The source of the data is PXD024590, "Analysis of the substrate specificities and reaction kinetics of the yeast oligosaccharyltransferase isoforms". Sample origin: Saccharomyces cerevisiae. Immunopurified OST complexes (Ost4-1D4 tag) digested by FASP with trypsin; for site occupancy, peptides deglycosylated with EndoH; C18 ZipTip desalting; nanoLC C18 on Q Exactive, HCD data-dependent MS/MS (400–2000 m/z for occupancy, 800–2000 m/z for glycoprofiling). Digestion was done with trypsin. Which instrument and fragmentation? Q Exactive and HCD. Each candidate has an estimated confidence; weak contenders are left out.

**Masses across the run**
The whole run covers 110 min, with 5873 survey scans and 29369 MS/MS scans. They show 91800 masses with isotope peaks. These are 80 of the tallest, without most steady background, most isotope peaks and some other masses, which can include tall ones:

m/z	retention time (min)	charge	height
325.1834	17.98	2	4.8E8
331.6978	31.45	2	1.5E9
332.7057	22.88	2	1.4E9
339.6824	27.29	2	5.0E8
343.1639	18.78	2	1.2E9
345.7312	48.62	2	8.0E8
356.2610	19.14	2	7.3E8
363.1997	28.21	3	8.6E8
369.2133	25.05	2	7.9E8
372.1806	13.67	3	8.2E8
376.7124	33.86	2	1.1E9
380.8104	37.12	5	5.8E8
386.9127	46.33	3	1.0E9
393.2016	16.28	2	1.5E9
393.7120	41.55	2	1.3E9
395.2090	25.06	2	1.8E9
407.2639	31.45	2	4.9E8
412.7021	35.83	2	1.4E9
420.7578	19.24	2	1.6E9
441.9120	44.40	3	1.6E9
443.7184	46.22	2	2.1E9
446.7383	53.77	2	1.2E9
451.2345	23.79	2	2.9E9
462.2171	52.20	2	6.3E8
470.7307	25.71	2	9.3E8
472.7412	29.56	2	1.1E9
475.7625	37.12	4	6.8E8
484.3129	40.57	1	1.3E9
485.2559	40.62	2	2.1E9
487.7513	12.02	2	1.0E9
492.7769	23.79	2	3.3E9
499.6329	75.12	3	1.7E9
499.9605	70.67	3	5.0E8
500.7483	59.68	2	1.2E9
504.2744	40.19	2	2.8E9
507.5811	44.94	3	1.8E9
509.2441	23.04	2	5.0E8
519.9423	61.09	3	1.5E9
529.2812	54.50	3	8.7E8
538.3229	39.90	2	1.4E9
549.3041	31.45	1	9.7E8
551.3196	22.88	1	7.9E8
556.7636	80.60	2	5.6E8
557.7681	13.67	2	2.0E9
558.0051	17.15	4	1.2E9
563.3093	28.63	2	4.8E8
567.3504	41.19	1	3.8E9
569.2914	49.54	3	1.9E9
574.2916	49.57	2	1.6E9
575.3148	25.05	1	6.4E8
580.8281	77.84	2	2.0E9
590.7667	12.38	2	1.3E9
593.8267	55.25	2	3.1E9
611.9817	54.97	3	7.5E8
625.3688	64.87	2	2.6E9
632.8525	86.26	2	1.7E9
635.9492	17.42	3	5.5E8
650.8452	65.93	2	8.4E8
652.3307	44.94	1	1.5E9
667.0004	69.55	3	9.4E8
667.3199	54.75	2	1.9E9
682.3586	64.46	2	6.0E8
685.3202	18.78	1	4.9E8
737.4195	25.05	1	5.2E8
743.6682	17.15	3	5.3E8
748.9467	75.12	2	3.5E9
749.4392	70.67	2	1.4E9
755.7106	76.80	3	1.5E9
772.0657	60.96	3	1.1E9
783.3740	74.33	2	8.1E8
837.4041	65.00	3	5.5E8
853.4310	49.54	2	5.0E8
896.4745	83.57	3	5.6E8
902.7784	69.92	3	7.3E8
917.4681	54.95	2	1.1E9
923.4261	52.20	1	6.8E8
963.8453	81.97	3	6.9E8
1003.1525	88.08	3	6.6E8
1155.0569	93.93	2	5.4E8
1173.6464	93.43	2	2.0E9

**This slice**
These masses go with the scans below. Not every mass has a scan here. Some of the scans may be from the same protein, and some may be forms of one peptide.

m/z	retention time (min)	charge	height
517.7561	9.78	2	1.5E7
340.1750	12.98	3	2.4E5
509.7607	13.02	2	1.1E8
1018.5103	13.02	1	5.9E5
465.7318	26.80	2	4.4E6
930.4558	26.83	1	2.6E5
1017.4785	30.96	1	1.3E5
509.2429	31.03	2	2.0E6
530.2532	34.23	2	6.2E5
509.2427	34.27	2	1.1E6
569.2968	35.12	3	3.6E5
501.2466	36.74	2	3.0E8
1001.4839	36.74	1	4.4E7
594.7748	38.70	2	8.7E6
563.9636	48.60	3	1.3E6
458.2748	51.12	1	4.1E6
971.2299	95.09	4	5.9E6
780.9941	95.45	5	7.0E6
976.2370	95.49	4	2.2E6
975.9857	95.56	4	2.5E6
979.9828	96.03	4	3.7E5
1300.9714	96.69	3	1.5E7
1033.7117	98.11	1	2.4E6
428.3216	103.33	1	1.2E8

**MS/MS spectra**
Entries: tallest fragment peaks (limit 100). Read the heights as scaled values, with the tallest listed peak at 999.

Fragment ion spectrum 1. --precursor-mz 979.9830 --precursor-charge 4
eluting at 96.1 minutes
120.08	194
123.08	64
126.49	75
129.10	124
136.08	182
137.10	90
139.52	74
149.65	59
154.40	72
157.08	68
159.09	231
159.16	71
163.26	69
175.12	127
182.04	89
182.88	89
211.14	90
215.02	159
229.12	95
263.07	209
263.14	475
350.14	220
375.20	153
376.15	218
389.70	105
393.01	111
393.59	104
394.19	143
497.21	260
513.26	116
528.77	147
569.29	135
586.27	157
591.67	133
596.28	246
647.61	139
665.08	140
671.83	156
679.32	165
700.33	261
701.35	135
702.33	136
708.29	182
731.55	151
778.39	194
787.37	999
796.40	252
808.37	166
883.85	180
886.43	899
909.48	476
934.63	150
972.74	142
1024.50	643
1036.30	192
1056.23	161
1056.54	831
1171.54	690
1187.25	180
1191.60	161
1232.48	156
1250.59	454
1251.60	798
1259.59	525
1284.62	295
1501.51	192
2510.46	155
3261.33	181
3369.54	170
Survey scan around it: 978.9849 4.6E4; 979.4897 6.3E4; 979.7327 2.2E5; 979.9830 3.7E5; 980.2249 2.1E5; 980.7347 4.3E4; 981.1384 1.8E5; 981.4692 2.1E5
What it could be:
- Q[Deamidated]THFVTVLDM[Oxidation]LLPEGATDHYFTDLVGLVSTSHAER: weak, 60%
- something unlisted: weak, 40%
Protein: Dolichyl-diphosphooligosaccharide--protein glycosyltransferase subunit 1 (OST1, P41543), if the peptide is right
Peaks accounted for: 120.08 = immonium F | 136.08 = immonium Y | 175.12 = y1 | 211.14 = int. LP | 229.12 = int. LD | 263.07 = int. DM[Oxidation] | 350.14 = b3-H2O | 375.20 = y3 | 376.15 = int. LDM[Oxidation] | 394.19 = y7++ | 497.21 = b4-H2O | 528.77 = y10++ | 586.27 = b10-H2O++ | 596.28 = b5-H2O | 700.33 = y6 | 787.37 = y7 | 796.40 = b7-H2O | 886.43 = y8 | 909.48 = b8-H2O | 1024.50 = b9-H2O | 1056.54 = y10 | 1171.54 = b10-H2O | 1251.60 = y23++ | 1284.62 = b11-H2O

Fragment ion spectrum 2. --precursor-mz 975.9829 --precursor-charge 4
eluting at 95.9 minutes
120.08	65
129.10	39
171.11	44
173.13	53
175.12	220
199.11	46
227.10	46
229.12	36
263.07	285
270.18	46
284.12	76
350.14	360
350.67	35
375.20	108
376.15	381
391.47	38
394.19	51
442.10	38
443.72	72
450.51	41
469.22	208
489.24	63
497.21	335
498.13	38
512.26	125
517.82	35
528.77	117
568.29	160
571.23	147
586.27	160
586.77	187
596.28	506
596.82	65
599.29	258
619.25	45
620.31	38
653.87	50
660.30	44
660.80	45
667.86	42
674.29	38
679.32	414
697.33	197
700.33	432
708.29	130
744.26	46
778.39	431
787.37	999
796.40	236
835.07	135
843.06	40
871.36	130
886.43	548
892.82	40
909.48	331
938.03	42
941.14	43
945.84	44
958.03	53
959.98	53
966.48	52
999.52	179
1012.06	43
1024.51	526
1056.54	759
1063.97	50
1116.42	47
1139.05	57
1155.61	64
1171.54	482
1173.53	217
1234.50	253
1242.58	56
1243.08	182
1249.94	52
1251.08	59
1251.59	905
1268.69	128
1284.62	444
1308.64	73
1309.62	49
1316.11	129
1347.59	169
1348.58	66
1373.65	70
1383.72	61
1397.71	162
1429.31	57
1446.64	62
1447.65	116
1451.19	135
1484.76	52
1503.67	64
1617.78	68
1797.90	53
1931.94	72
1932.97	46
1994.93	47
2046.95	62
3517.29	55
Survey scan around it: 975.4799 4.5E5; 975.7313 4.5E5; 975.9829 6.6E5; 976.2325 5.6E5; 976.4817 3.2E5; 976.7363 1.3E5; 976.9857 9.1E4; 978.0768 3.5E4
What it could be:
- Q[Deamidated]THFVTVLDMLLPEGATDHYFTDLVGLVSTSHAER: strong, 90%
Protein: Dolichyl-diphosphooligosaccharide--protein glycosyltransferase subunit 1 (OST1, P41543)
Peaks accounted for: 120.08 = immonium F | 171.11 = int. GL | 175.12 = y1 | 199.11 = int. PE-CO | 227.10 = int. PE | 229.12 = int. LD | 270.18 = int. LVG | 284.12 = int. PEG | 350.14 = b3-H2O | 350.67 = y6++ | 375.20 = y3 | 394.19 = y7++ | 443.72 = y8++ | 497.21 = b4-H2O | 512.26 = y4 | 528.77 = y10++ | 571.23 = int. PEGATD | 596.28 = b5-H2O | 599.29 = y5 | 697.33 = b6-H2O | 700.33 = y6 | 787.37 = y7 | 796.40 = b7-H2O | 886.43 = y8 | 909.48 = b8-H2O | 966.48 = y17++ | 999.52 = y9 | 1024.51 = b9-H2O | 1056.54 = y10 | 1155.61 = y11 | 1242.58 = y23-H2O++ | 1243.08 = y23-NH3++ | 1251.08 = b22-NH3++ | 1251.59 = y23++ | 1268.69 = y12 | 1373.65 = b24++ | 1383.72 = y13 | 1484.76 = y14 | 1931.94 = y17

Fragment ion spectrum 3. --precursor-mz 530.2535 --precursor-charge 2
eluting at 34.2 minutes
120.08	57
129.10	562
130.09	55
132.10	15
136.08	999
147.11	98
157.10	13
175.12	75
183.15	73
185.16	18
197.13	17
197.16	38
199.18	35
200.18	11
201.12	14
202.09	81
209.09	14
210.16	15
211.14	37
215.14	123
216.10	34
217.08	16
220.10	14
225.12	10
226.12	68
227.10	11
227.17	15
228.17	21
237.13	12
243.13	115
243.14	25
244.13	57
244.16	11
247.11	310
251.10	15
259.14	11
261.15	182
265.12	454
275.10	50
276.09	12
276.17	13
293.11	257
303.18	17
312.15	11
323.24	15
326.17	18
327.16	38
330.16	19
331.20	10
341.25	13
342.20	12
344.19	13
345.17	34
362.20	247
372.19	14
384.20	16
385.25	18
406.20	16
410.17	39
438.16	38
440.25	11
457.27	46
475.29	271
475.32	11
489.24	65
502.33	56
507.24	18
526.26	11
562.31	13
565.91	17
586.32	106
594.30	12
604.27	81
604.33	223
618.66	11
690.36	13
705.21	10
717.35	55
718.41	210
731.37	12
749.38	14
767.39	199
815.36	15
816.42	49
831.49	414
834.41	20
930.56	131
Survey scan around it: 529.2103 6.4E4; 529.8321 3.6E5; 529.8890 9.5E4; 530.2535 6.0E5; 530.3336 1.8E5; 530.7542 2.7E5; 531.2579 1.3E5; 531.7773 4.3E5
What it could be:
- EYYELTNK: very strong, 99%
Protein: Dolichyl-diphosphooligosaccharide--protein glycosyltransferase subunit 1 (OST1, P41543)
Peaks accounted for: 129.10 = y1-H2O | 130.09 = y1-NH3 | 136.08 = immonium Y | 147.11 = y1 | 197.13 = int. LT-H2O | 215.14 = int. LT | 216.10 = int. TN | 225.12 = int. EL-H2O | 243.13 = int. EL | 243.14 = y2-H2O | 244.13 = y2-NH3 | 261.15 = y2 | 265.12 = a2 | 275.10 = b2-H2O | 293.11 = b2 | 344.19 = y3-H2O | 345.17 = y3-NH3 | 362.20 = y3 | 384.20 = y6++ | 406.20 = int. YEL | 438.16 = b3-H2O | 457.27 = y4-H2O | 475.29 = y4 | 507.24 = int. YELT | 586.32 = y5-H2O | 604.33 = y5 | 749.38 = y6-H2O | 767.39 = y6

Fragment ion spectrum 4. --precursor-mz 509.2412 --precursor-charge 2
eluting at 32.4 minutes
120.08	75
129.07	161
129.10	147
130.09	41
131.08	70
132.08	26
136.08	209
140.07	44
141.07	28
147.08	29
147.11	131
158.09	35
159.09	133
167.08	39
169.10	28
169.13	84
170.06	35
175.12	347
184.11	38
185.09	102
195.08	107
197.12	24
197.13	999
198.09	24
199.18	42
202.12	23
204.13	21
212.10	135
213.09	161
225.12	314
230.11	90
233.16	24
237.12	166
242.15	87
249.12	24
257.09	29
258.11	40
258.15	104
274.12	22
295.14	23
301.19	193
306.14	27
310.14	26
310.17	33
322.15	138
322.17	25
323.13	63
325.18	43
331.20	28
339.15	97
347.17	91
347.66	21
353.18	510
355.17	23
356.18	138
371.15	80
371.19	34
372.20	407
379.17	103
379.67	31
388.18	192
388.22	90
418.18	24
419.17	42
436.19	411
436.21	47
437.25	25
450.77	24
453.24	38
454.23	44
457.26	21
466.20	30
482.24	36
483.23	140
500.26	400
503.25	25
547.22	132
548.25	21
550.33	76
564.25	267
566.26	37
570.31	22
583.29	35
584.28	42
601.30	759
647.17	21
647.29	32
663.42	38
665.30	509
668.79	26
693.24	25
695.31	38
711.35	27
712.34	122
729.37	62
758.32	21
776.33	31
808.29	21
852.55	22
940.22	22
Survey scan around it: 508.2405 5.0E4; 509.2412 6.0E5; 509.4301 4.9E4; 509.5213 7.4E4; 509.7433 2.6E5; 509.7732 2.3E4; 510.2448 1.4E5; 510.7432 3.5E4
What it could be:
- [Gln->pyro-Glu]-QIQTQNM[Oxidation]R: very strong, 99%
Protein: Dolichyl-diphosphooligosaccharide--protein glycosyltransferase subunit 1 (OST1, P41543)
Peaks accounted for: 158.09 = y1-NH3 | 175.12 = y1 | 197.13 = a2 | 225.12 = b2 | 258.15 = y2-CH4SO | 274.12 = y4-NH3++ | 322.15 = y2 | 325.18 = a3 | 353.18 = b3 | 372.20 = y3-CH4SO | 388.18 = y6-H2O++ | 418.18 = y3-H2O | 419.17 = y3-NH3 | 436.19 = y3 | 436.21 = b4-H2O | 454.23 = b4 | 500.26 = y4-CH4SO | 547.22 = y4-NH3 | 564.25 = y4 | 601.30 = y5-CH4SO | 647.29 = y5-H2O | 665.30 = y5 | 776.33 = y6-NH3

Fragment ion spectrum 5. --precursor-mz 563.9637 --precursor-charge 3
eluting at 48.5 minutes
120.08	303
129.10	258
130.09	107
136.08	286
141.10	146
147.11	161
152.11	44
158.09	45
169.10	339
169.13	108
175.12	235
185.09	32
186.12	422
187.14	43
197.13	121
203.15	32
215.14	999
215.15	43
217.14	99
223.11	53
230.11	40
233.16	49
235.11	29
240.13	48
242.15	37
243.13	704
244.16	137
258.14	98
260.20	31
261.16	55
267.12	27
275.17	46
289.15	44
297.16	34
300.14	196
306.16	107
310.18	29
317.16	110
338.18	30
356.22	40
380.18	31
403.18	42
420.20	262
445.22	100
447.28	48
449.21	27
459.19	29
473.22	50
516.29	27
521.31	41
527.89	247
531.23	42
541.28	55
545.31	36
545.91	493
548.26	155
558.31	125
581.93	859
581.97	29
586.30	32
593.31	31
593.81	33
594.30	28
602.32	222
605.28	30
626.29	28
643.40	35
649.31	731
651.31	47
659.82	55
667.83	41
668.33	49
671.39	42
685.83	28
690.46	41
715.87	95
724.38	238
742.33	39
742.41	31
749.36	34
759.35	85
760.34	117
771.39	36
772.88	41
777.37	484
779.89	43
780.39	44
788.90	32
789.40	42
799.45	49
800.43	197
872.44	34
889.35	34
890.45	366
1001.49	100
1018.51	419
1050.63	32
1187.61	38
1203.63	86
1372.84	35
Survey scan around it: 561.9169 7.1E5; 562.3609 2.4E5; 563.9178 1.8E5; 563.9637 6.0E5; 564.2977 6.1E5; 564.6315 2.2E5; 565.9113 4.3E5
What it could be:
- LELMK[Carbamidomethyl]QIQTQNMR: strong, 90%
Protein: Dolichyl-diphosphooligosaccharide--protein glycosyltransferase subunit 1 (OST1, P41543)
Peaks accounted for: 158.09 = y1-NH3 | 175.12 = y1 | 215.14 = a2 | 230.11 = int. QT | 242.15 = int. QI | 243.13 = b2 | 306.16 = y2 | 317.16 = int. MK[Carbamidomethyl] | 356.22 = b3 | 380.18 = y6-H2O++ | 403.18 = y3-NH3 | 420.20 = y3 | 445.22 = int. MK[Carbamidomethyl]Q | 531.23 = y4-NH3 | 548.26 = y4 | 558.31 = int. LMK[Carbamidomethyl]Q | 593.31 = y9-H2O++ | 593.81 = y9-H2O++ isotope | 602.32 = y9++ | 649.31 = y5 | 667.83 = y10++ | 668.33 = y10++ isotope | 715.87 = y11-NH3++ | 724.38 = y11++ | 759.35 = y6-H2O | 760.34 = y6-NH3 | 777.37 = y6 | 779.89 = y12-H2O++ | 780.39 = y12-NH3++ | 788.90 = y12++ | 789.40 = y12++ isotope | 800.43 = b6 | 872.44 = y7-H2O | 890.45 = y7 | 1001.49 = y8-NH3 | 1018.51 = y8 | 1203.63 = y9

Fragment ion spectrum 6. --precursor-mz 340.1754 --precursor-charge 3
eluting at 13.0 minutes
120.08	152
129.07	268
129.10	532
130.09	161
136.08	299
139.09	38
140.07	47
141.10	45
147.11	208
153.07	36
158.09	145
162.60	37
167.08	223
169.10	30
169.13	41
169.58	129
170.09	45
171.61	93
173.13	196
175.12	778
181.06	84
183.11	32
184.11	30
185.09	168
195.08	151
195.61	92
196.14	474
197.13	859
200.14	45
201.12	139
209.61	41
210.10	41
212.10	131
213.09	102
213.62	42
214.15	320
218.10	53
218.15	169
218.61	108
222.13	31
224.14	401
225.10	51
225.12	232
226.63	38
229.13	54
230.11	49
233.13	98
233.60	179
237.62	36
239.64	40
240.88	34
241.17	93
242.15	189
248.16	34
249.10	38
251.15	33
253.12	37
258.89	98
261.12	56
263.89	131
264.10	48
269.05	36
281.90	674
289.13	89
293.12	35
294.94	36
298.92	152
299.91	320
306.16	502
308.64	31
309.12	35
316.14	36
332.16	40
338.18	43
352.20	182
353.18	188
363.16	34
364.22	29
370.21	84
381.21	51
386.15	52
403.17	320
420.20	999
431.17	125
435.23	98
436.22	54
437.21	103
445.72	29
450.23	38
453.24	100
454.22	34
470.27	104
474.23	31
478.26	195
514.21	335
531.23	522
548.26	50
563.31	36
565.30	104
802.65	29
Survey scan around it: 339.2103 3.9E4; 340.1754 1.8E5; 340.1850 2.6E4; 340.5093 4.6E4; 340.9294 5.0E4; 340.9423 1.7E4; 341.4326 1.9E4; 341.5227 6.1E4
Relative to scan 5, this peptide measures about 671.36 Da lighter. Recurring here: scan 5's y1, y2, y3 and y4.
What it could be:
- QIQTQNMR: very strong, 99%
Protein: Dolichyl-diphosphooligosaccharide--protein glycosyltransferase subunit 1 (OST1, P41543)
Peaks accounted for: 158.09 = y1-NH3 | 175.12 = y1 | 214.15 = a2 | 224.14 = b2-H2O | 225.12 = b2-NH3 | 242.15 = b2 | 289.13 = y2-NH3 | 306.16 = y2 | 352.20 = b3-H2O | 353.18 = b3-NH3 | 370.21 = b3 | 403.17 = y3-NH3 | 420.20 = y3 | 437.21 = y7-NH3++ | 445.72 = y7++ | 453.24 = b4-H2O | 454.22 = b4-NH3 | 531.23 = y4-NH3 | 548.26 = y4

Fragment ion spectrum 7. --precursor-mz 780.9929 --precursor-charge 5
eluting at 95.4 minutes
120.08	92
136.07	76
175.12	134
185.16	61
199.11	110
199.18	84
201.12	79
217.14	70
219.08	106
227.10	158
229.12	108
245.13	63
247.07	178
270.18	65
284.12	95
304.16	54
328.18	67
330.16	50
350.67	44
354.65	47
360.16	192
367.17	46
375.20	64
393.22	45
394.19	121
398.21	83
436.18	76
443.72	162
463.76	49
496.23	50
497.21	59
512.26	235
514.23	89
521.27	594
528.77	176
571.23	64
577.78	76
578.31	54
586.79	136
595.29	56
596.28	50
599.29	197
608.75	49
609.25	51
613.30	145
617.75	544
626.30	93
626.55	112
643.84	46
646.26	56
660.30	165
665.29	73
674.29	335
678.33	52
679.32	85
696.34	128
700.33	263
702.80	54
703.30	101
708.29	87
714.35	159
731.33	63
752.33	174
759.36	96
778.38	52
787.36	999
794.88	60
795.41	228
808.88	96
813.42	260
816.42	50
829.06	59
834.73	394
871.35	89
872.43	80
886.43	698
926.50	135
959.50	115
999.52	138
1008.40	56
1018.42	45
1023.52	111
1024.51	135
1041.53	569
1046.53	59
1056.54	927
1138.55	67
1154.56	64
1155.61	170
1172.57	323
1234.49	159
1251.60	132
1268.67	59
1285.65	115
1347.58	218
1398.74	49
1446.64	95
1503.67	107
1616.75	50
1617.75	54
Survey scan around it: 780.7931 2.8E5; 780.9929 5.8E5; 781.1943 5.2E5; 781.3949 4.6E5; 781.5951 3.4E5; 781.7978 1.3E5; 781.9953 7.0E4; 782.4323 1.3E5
What it could be:
- QTHFVTVLDMLLPEGATDHYFTDLVGLVSTSHAER as its M+1 isotope: very strong, 99%
Protein: Dolichyl-diphosphooligosaccharide--protein glycosyltransferase subunit 1 (OST1, P41543)
Peaks accounted for: 120.08 = immonium F | 136.07 = immonium Y | 175.12 = y1 | 199.11 = int. PE-CO | 201.12 = int. VT | 217.14 = int. ML-CO | 219.08 = int. DM-CO | 227.10 = int. PE | 229.12 = int. LD | 245.13 = int. ML | 247.07 = int. DM | 270.18 = int. LVG | 284.12 = int. PEG | 304.16 = y2 | 328.18 = int. VLD | 330.16 = int. TDL | 350.67 = y6++ | 360.16 = int. LDM | 367.17 = b3 | 375.20 = y3 | 394.19 = y7++ | 398.21 = b7-H2O++ | 443.72 = y8++ | 463.76 = b8++ | 496.23 = b4-H2O | 497.21 = b4-NH3 | 512.26 = y4 | 514.23 = b4 | 521.27 = b9++ | 528.77 = y10++ | 571.23 = int. PEGATD | 577.78 = b10-H2O++ | 578.31 = y11++ | 586.79 = b10++ | 595.29 = b5-H2O | 596.28 = b5-NH3 | 599.29 = y5 | 613.30 = b5 | 696.34 = b6-H2O | 700.33 = y6 | 714.35 = b6 | 759.36 = y21+++ | 787.36 = y7 | 795.41 = b7-H2O | 813.42 = b7 | 816.42 = y15++ | 834.73 = y23+++ | 872.43 = y24+++ | 886.43 = y8 | 926.50 = b8 | 999.52 = y9 | 1023.52 = b9-H2O | 1024.51 = b9-NH3 | 1041.53 = b9 | 1056.54 = y10 | 1138.55 = y21++ | 1154.56 = b10-H2O | 1155.61 = y11 | 1172.57 = b10 | 1251.60 = y23++ | 1285.65 = b11 | 1398.74 = b12

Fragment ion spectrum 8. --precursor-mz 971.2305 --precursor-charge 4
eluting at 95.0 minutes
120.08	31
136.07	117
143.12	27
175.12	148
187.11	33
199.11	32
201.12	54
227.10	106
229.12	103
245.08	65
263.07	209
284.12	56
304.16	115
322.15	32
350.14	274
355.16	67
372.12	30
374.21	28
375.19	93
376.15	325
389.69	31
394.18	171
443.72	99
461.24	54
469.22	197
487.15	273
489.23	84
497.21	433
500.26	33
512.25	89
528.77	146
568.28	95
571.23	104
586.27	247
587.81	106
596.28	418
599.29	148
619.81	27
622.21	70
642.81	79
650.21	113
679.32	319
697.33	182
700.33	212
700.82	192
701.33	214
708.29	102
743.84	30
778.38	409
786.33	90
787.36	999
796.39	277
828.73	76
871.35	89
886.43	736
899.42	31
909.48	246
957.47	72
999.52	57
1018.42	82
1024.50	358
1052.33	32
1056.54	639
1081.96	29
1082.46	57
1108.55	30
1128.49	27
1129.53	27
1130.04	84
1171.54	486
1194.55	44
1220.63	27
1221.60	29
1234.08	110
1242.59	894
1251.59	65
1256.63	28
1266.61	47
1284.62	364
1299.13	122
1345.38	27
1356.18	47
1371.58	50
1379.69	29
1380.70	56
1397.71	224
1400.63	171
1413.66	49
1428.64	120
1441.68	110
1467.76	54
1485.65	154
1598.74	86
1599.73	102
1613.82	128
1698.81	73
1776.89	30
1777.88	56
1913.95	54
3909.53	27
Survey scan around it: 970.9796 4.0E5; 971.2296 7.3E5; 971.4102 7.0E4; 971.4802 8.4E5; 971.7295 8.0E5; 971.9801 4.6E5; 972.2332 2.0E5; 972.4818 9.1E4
Against scan 2, the neutral mass is about 19.01 Da lighter. The peaks in common include scan 2's y6, y7, y7++, y8, y8++, y9, y10 and y10++.
What it could be:
- QTHFVTVLDMLLPEGATDHYFTD[Dehydrated]LVGLVSTSHAER: moderate, 75%
- QTHFVTVLDMLLPEGATDHYFT[Dehydrated]DLVGLVSTSHAER: very weak, 15%
Localization is not certain.
Protein: Dolichyl-diphosphooligosaccharide--protein glycosyltransferase subunit 1 (OST1, P41543)
Peaks accounted for, taking the likeliest candidate: 120.08 = immonium F | 136.07 = immonium Y | 175.12 = y1 | 187.11 = int. VS | 199.11 = int. PE-CO | 201.12 = int. VT | 227.10 = int. PE | 229.12 = int. LD | 284.12 = int. PEG | 304.16 = y2 | 350.14 = b3-NH3 | 355.16 = int. PEGA | 375.19 = y3 | 394.18 = y7++ | 443.72 = y8++ | 497.21 = b4-NH3 | 500.26 = y9++ | 512.25 = y4 | 528.77 = y10++ | 571.23 = int. PEGATD | 596.28 = b5-NH3 | 599.29 = y5 | 697.33 = b6-NH3 | 700.33 = y6 | 787.36 = y7 | 796.39 = b7-NH3 | 828.73 = y23+++ | 886.43 = y8 | 909.48 = b8-NH3 | 957.47 = y17++ | 999.52 = y9 | 1024.50 = b9-NH3 | 1056.54 = y10 | 1129.53 = y21++ | 1234.08 = y23-NH3++ | 1242.59 = y23++ | 1299.13 = y24++ | 1613.82 = y15 | 1776.89 = y16 | 1777.88 = y16 isotope | 1913.95 = y17

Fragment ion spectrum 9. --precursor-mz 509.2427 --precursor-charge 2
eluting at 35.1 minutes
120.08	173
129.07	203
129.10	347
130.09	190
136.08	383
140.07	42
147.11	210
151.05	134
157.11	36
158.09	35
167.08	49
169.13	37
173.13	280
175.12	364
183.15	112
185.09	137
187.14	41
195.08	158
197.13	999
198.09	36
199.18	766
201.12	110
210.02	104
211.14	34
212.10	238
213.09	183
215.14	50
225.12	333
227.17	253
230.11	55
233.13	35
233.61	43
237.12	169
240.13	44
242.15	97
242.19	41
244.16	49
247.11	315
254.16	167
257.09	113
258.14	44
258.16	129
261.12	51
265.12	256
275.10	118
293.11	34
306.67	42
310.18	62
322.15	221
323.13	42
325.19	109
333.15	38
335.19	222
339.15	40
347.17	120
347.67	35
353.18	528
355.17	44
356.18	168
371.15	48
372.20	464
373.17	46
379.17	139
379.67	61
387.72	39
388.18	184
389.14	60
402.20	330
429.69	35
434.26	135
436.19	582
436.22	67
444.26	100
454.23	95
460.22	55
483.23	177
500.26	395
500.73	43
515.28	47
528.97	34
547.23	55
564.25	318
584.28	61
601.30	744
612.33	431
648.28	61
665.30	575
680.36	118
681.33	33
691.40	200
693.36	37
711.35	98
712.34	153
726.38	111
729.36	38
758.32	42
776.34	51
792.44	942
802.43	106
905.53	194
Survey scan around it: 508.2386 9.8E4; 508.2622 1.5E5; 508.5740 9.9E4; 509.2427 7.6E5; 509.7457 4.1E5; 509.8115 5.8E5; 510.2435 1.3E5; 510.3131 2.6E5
Same precursor as scan 4, but 3 min later. The peaks in common include scan 4's b2, b3, b4, y1, y2, y3, y4 and y5.
What it could be:
- [Gln->pyro-Glu]-QIQTQNM[Oxidation]R: very strong, 99%
Protein: Dolichyl-diphosphooligosaccharide--protein glycosyltransferase subunit 1 (OST1, P41543)
Peaks accounted for: 157.11 = y1-H2O | 158.09 = y1-NH3 | 175.12 = y1 | 197.13 = a2 | 225.12 = b2 | 258.16 = y2-CH4SO | 322.15 = y2 | 325.19 = a3 | 333.15 = y5++ | 353.18 = b3 | 372.20 = y3-CH4SO | 388.18 = y6-H2O++ | 436.19 = y3 | 436.22 = b4-H2O | 454.23 = b4 | 500.26 = y4-CH4SO | 500.73 = precursor-NH3++ | 547.23 = y4-NH3 | 564.25 = y4 | 601.30 = y5-CH4SO | 648.28 = y5-NH3 | 665.30 = y5 | 729.36 = y6-CH4SO

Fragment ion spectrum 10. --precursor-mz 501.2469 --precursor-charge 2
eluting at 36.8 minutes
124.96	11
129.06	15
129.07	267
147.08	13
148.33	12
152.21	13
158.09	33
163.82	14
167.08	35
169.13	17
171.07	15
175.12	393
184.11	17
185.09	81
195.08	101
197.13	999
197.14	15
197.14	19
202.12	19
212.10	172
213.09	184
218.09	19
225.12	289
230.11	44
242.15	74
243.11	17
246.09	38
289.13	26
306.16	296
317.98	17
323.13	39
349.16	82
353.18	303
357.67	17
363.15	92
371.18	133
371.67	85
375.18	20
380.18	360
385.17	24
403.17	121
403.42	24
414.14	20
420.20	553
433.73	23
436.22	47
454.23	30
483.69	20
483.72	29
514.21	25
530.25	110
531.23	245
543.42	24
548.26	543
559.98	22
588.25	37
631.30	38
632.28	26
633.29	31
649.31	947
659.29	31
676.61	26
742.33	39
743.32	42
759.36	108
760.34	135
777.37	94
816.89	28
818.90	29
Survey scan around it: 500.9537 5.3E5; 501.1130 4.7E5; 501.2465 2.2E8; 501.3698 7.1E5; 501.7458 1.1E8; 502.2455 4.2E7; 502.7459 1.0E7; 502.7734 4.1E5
Compared with scan 4, the neutral mass is about 15.99 Da lighter. Recurring here: that scan's b2, b3, b4 and y1. Shifted by that mass: that scan's y2 to 306.16, y3 to 420.20, y4 to 548.26, y5 to 649.31.
What it could be:
- [Gln->pyro-Glu]-QIQTQNMR: very strong, 99%
Protein: Dolichyl-diphosphooligosaccharide--protein glycosyltransferase subunit 1 (OST1, P41543)
Peaks accounted for: 158.09 = y1-NH3 | 175.12 = y1 | 197.13 = a2 | 202.12 = int. QT-CO | 212.10 = int. QT-H2O | 218.09 = int. NM-CO | 225.12 = b2 | 230.11 = int. QT | 242.15 = int. IQ | 243.11 = int. QN | 246.09 = int. NM | 289.13 = y2-NH3 | 306.16 = y2 | 353.18 = b3 | 380.18 = y6-H2O++ | 403.17 = y3-NH3 | 420.20 = y3 | 436.22 = b4-H2O | 454.23 = b4 | 530.25 = y4-H2O | 531.23 = y4-NH3 | 548.26 = y4 | 631.30 = y5-H2O | 632.28 = y5-NH3 | 649.31 = y5 | 759.36 = y6-H2O | 760.34 = y6-NH3 | 777.37 = y6

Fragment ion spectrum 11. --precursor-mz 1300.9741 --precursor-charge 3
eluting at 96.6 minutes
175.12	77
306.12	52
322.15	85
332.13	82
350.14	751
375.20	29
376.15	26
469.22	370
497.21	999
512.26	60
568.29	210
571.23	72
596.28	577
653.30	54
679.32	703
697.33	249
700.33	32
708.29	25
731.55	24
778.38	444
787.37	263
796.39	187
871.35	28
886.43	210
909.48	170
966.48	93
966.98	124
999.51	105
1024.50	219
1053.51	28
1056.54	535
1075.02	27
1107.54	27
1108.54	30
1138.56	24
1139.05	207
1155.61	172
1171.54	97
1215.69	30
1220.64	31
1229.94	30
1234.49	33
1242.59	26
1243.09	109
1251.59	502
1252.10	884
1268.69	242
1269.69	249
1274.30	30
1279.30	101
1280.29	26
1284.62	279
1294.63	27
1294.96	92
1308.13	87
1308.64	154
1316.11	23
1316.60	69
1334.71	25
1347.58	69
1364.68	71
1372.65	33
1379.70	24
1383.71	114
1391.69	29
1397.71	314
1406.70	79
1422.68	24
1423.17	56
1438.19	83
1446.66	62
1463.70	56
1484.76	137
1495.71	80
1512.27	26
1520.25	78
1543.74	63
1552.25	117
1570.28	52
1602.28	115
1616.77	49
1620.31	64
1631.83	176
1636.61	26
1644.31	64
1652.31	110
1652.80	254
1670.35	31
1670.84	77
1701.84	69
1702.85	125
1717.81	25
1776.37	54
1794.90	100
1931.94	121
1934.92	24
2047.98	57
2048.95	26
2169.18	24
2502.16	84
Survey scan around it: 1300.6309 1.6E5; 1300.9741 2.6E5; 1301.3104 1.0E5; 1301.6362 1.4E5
The same neutral mass as scan 2, in a different charge state. The peaks in common include scan 2's y10, y11, y12, y13, y14, y17, y17++ and y23++.
What it could be:
- Q[Deamidated]THFVTVLDMLLPEGATDHYFTDLVGLVSTSHAER: strong, 85%
- something unlisted: very weak, 15%
Protein: Dolichyl-diphosphooligosaccharide--protein glycosyltransferase subunit 1 (OST1, P41543)
Peaks accounted for: 175.12 = y1 | 350.14 = b3-H2O | 375.20 = y3 | 497.21 = b4-H2O | 512.26 = y4 | 571.23 = int. PEGATD | 596.28 = b5-H2O | 697.33 = b6-H2O | 700.33 = y6 | 787.37 = y7 | 796.39 = b7-H2O | 886.43 = y8 | 909.48 = b8-H2O | 966.48 = y17++ | 966.98 = y17++ isotope | 999.51 = y9 | 1024.50 = b9-H2O | 1056.54 = y10 | 1138.56 = y21++ | 1155.61 = y11 | 1242.59 = y23-H2O++ | 1243.09 = y23-NH3++ | 1251.59 = y23++ | 1252.10 = y23++ isotope | 1268.69 = y12 | 1269.69 = y12 isotope | 1294.96 = precursor-H2O+++ | 1308.13 = y24++ | 1308.64 = y24++ isotope | 1364.68 = y25++ | 1383.71 = y13 | 1484.76 = y14 | 1631.83 = y15 | 1644.31 = y30++ | 1794.90 = y16 | 1931.94 = y17 | 2502.16 = y23

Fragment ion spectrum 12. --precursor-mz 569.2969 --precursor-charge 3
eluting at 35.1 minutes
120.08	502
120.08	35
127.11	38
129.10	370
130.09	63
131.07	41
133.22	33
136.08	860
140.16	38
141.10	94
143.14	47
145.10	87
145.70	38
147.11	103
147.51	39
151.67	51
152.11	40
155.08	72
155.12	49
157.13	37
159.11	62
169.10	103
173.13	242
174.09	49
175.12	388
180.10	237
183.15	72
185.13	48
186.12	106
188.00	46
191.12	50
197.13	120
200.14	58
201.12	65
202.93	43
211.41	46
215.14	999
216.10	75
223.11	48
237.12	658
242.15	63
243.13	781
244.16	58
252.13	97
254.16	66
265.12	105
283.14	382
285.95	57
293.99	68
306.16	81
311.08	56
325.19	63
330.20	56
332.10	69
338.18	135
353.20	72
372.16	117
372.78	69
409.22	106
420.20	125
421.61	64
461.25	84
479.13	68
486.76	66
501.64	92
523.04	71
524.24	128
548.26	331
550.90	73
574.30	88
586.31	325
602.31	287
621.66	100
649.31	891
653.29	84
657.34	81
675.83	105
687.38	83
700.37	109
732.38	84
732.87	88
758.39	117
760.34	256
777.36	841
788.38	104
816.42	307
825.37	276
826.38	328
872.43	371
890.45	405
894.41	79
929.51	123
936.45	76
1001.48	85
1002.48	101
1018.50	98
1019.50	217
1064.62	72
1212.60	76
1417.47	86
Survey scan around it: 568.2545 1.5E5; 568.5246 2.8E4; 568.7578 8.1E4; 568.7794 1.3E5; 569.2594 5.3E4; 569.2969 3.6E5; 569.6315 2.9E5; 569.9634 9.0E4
Relative to scan 5, this peptide measures about 16.00 Da heavier. The peaks in common include that scan's y2, y3, y4, y5, y6, y7, y8 and y9++. Shifted by that mass, divided by the ion's charge: scan 5's b6 to 816.42, y10++ to 675.83.
What it could be:
- LELM[Oxidation]K[Carbamidomethyl]QIQTQNMR: strong, 90%
Protein: Dolichyl-diphosphooligosaccharide--protein glycosyltransferase subunit 1 (OST1, P41543)
Peaks accounted for: 175.12 = y1 | 215.14 = a2 | 242.15 = int. QI | 243.13 = b2 | 306.16 = y2 | 420.20 = y3 | 548.26 = y4 | 574.30 = int. LM[Oxidation]K[Carbamidomethyl]Q | 602.31 = y9++ | 649.31 = y5 | 675.83 = y10++ | 760.34 = y6-NH3 | 777.36 = y6 | 788.38 = y12-NH3++ | 816.42 = b6 | 872.43 = y7-H2O | 890.45 = y7 | 929.51 = b7 | 1001.48 = y8-NH3 | 1002.48 = y8-NH3 isotope | 1018.50 = y8

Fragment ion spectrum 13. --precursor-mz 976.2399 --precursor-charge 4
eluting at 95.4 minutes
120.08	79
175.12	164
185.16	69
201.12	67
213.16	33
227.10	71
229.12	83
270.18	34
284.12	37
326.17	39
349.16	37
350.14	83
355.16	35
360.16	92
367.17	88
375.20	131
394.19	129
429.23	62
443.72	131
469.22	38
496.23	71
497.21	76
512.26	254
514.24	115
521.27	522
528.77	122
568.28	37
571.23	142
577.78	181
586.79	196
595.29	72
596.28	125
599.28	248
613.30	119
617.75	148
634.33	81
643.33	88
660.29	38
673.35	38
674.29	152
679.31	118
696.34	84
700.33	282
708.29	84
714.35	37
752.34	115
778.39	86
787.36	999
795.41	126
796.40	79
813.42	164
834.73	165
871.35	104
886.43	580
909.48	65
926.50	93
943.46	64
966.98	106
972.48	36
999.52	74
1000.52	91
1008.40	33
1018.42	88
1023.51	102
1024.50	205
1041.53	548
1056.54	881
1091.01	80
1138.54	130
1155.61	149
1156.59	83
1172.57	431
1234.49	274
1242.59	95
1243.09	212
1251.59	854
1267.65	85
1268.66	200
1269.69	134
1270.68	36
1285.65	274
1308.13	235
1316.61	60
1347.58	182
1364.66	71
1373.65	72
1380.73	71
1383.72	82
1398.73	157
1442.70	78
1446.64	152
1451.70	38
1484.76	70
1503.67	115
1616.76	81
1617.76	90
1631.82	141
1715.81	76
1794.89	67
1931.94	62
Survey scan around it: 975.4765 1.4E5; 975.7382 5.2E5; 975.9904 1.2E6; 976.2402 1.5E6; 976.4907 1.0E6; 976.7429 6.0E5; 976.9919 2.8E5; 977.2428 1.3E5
What it could be:
- QTHFVTVLDMLLPEGATDHYFTDLVGLVSTSHAER as its M+2 isotope: very strong, 99%
Protein: Dolichyl-diphosphooligosaccharide--protein glycosyltransferase subunit 1 (OST1, P41543)
Peaks accounted for: 120.08 = immonium F | 175.12 = y1 | 185.16 = int. VL-CO | 201.12 = int. VT | 213.16 = int. VL | 227.10 = int. PE | 229.12 = int. LD | 270.18 = int. LVG | 284.12 = int. PEG | 349.16 = b3-H2O | 350.14 = b3-NH3 | 355.16 = int. PEGA | 360.16 = int. LDM | 367.17 = b3 | 375.20 = y3 | 394.19 = y7++ | 429.23 = int. TVLD | 443.72 = y8++ | 496.23 = b4-H2O | 497.21 = b4-NH3 | 514.24 = b4 | 521.27 = b9++ | 528.77 = y10++ | 571.23 = int. PEGATD | 577.78 = b10-H2O++ | 586.79 = b10++ | 595.29 = b5-H2O | 596.28 = b5-NH3 | 599.28 = y5 | 613.30 = b5 | 634.33 = b11-H2O++ | 643.33 = b11++ | 696.34 = b6-H2O | 700.33 = y6 | 714.35 = b6 | 787.36 = y7 | 795.41 = b7-H2O | 796.40 = b7-NH3 | 813.42 = b7 | 834.73 = y23+++ | 886.43 = y8 | 909.48 = b8-NH3 | 926.50 = b8 | 999.52 = y9 | 1000.52 = y9 isotope | 1023.51 = b9-H2O | 1024.50 = b9-NH3 | 1041.53 = b9 | 1056.54 = y10 | 1138.54 = y21++ | 1155.61 = y11 | 1172.57 = b10 | 1242.59 = b34+++ | 1243.09 = y23-NH3++ | 1251.59 = y23++ | 1267.65 = b11-H2O | 1268.66 = b11-H2O isotope | 1285.65 = b11 | 1308.13 = y24++ | 1316.61 = b23++ | 1364.66 = y25++ | 1380.73 = b12-H2O | 1383.72 = y13 | 1398.73 = b12 | 1442.70 = b26-NH3++ | 1484.76 = y14 | 1631.82 = y15 | 1794.89 = y16 | 1931.94 = y17

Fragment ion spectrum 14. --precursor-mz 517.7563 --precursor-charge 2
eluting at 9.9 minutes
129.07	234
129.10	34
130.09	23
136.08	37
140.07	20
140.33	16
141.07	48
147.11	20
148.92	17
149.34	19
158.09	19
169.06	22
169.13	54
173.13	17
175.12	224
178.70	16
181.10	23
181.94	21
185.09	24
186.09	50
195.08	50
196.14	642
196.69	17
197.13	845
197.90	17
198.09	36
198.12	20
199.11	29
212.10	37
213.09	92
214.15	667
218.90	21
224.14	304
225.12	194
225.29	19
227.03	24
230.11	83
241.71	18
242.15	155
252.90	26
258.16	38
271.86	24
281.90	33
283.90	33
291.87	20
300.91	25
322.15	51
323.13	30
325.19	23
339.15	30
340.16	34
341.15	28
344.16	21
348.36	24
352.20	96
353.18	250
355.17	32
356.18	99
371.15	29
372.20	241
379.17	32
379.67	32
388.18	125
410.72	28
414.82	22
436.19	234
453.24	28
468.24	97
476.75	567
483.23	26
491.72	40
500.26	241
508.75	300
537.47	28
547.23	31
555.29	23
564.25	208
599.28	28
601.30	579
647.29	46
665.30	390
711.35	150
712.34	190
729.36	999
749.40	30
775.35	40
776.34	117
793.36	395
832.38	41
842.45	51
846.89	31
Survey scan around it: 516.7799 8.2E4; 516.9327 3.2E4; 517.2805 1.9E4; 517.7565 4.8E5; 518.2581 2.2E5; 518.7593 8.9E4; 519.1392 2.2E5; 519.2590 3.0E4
Relative to scan 6, this peptide measures about 15.99 Da heavier. The peaks in common include that scan's b2 and y1. Moved by the same mass: scan 6's y2 to 322.15, y3 to 436.19, y4 to 564.25.
What it could be:
- QIQTQNM[Oxidation]R: very strong, 99%
Protein: Dolichyl-diphosphooligosaccharide--protein glycosyltransferase subunit 1 (OST1, P41543)
Peaks accounted for: 158.09 = y1-NH3 | 175.12 = y1 | 214.15 = a2 | 224.14 = b2-H2O | 225.12 = b2-NH3 | 242.15 = b2 | 258.16 = y2-CH4SO | 322.15 = y2 | 344.16 = int. TQN | 352.20 = b3-H2O | 353.18 = b3-NH3 | 372.20 = y3-CH4SO | 388.18 = y6-H2O++ | 436.19 = y3 | 453.24 = b4-H2O | 500.26 = y4-CH4SO | 508.75 = precursor-H2O++ | 547.23 = y4-NH3 | 564.25 = y4 | 601.30 = y5-CH4SO | 647.29 = y5-H2O | 665.30 = y5 | 729.36 = y6-CH4SO | 775.35 = y6-H2O | 776.34 = y6-NH3 | 793.36 = y6 | 842.45 = y7-CH4SO

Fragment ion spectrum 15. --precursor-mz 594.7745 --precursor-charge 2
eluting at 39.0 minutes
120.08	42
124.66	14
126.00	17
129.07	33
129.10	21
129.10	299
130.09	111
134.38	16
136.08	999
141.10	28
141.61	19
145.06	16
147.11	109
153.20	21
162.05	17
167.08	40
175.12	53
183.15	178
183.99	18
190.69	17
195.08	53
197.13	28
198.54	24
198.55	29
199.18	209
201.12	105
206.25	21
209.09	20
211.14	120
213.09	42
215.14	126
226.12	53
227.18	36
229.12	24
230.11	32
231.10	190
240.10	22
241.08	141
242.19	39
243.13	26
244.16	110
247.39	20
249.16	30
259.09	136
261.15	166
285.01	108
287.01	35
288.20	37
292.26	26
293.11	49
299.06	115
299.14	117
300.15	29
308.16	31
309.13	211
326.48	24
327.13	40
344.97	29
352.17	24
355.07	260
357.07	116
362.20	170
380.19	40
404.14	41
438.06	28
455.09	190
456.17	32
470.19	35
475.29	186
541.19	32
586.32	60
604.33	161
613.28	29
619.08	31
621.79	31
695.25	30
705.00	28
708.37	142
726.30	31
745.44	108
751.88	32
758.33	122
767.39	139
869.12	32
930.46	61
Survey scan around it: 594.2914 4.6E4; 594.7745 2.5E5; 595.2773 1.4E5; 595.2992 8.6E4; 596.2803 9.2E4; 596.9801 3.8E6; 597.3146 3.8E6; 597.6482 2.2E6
Against scan 3, this peptide measures about 129.04 Da heavier. Shared peaks include that scan's y1, y2, y3, y4, y5 and y6.
What it could be:
- EEYYELTNK: very strong, 99%
Protein: Dolichyl-diphosphooligosaccharide--protein glycosyltransferase subunit 1 (OST1, P41543)
Peaks accounted for: 129.10 = y1-H2O | 130.09 = y1-NH3 | 136.08 = immonium Y | 147.11 = y1 | 231.10 = a2 | 241.08 = b2-H2O | 259.09 = b2 | 261.15 = y2 | 362.20 = y3 | 404.14 = b3-H2O | 456.17 = int. EYY | 475.29 = y4 | 586.32 = y5-H2O | 604.33 = y5 | 767.39 = y6 | 930.46 = y7

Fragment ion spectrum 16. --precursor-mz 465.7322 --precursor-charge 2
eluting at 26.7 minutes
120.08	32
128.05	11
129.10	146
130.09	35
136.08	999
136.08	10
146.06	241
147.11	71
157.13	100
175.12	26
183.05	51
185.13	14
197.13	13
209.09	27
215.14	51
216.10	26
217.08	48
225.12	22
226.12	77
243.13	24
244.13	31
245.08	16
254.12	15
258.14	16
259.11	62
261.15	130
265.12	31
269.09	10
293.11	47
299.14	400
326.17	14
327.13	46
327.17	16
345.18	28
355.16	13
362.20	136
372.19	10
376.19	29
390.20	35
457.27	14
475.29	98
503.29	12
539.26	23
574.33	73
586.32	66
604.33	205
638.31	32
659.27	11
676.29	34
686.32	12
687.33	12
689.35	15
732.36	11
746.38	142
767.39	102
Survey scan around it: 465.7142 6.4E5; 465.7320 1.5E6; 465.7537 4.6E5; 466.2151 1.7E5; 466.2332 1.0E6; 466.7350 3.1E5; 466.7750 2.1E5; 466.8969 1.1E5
Relative to scan 3, the neutral mass is about 129.04 Da lighter. Shared peaks include that scan's y1, y2, y3, y4, y5 and y6.
What it could be:
- YYELTNK: very strong, 99%
Protein: Dolichyl-diphosphooligosaccharide--protein glycosyltransferase subunit 1 (OST1, P41543)
Peaks accounted for: 129.10 = y1-H2O | 130.09 = y1-NH3 | 136.08 = immonium Y | 147.11 = y1 | 197.13 = int. LT-H2O | 215.14 = int. LT | 216.10 = int. TN | 225.12 = int. EL-H2O | 243.13 = int. EL | 244.13 = y2-NH3 | 261.15 = y2 | 265.12 = int. YE-CO | 293.11 = int. YE | 299.14 = a2 | 327.13 = b2 | 345.18 = y3-NH3 | 362.20 = y3 | 457.27 = y4-H2O | 475.29 = y4 | 586.32 = y5-H2O | 604.33 = y5 | 767.39 = y6

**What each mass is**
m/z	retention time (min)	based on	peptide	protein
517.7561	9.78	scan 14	QIQTQNM[Oxidation]R	OST1
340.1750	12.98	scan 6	QIQTQNMR	OST1
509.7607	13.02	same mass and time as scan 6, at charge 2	QIQTQNMR	OST1
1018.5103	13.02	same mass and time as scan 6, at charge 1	QIQTQNMR	OST1
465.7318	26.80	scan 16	YYELTNK	OST1
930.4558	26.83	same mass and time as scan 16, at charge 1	YYELTNK	OST1
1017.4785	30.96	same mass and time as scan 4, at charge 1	[Gln->pyro-Glu]-QIQTQNM[Oxidation]R	OST1
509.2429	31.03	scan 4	[Gln->pyro-Glu]-QIQTQNM[Oxidation]R	OST1
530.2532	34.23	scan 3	EYYELTNK	OST1
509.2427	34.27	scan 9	[Gln->pyro-Glu]-QIQTQNM[Oxidation]R	OST1
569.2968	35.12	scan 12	LELM[Oxidation]K[Carbamidomethyl]QIQTQNMR	OST1
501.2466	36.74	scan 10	[Gln->pyro-Glu]-QIQTQNMR	OST1
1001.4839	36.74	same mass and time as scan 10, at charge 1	[Gln->pyro-Glu]-QIQTQNMR	OST1
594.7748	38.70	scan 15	EEYYELTNK	OST1
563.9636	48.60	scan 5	LELMK[Carbamidomethyl]QIQTQNMR	OST1
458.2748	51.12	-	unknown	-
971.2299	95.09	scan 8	QTHFVTVLDMLLPEGATDHYFTD[Dehydrated]LVGLVSTSHAER (site uncertain)	OST1
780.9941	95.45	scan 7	QTHFVTVLDMLLPEGATDHYFTDLVGLVSTSHAER as its M+1 isotope	OST1
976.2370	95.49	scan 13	QTHFVTVLDMLLPEGATDHYFTDLVGLVSTSHAER as its M+2 isotope	OST1
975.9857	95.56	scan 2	Q[Deamidated]THFVTVLDMLLPEGATDHYFTDLVGLVSTSHAER	OST1
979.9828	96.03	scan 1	Q[Deamidated]THFVTVLDM[Oxidation]LLPEGATDHYFTDLVGLVSTSHAER (uncertain)	OST1, if the peptide is right
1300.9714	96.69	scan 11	Q[Deamidated]THFVTVLDMLLPEGATDHYFTDLVGLVSTSHAER	OST1
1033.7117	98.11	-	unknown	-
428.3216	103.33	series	probably a PEG-type polymer or detergent, one of a series with steps of C2H4O	-

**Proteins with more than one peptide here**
- Scans 2, 3, 4, 5, 6, 7, 8, 9, 10, 11, 12, 13, 14, 15 and 16: 6 peptides of Dolichyl-diphosphooligosaccharide--protein glycosyltransferase subunit 1 (OST1, P41543). These scans cover residues 252-260 and 271-318 of its 476 residues. Scan 1 may belong here too.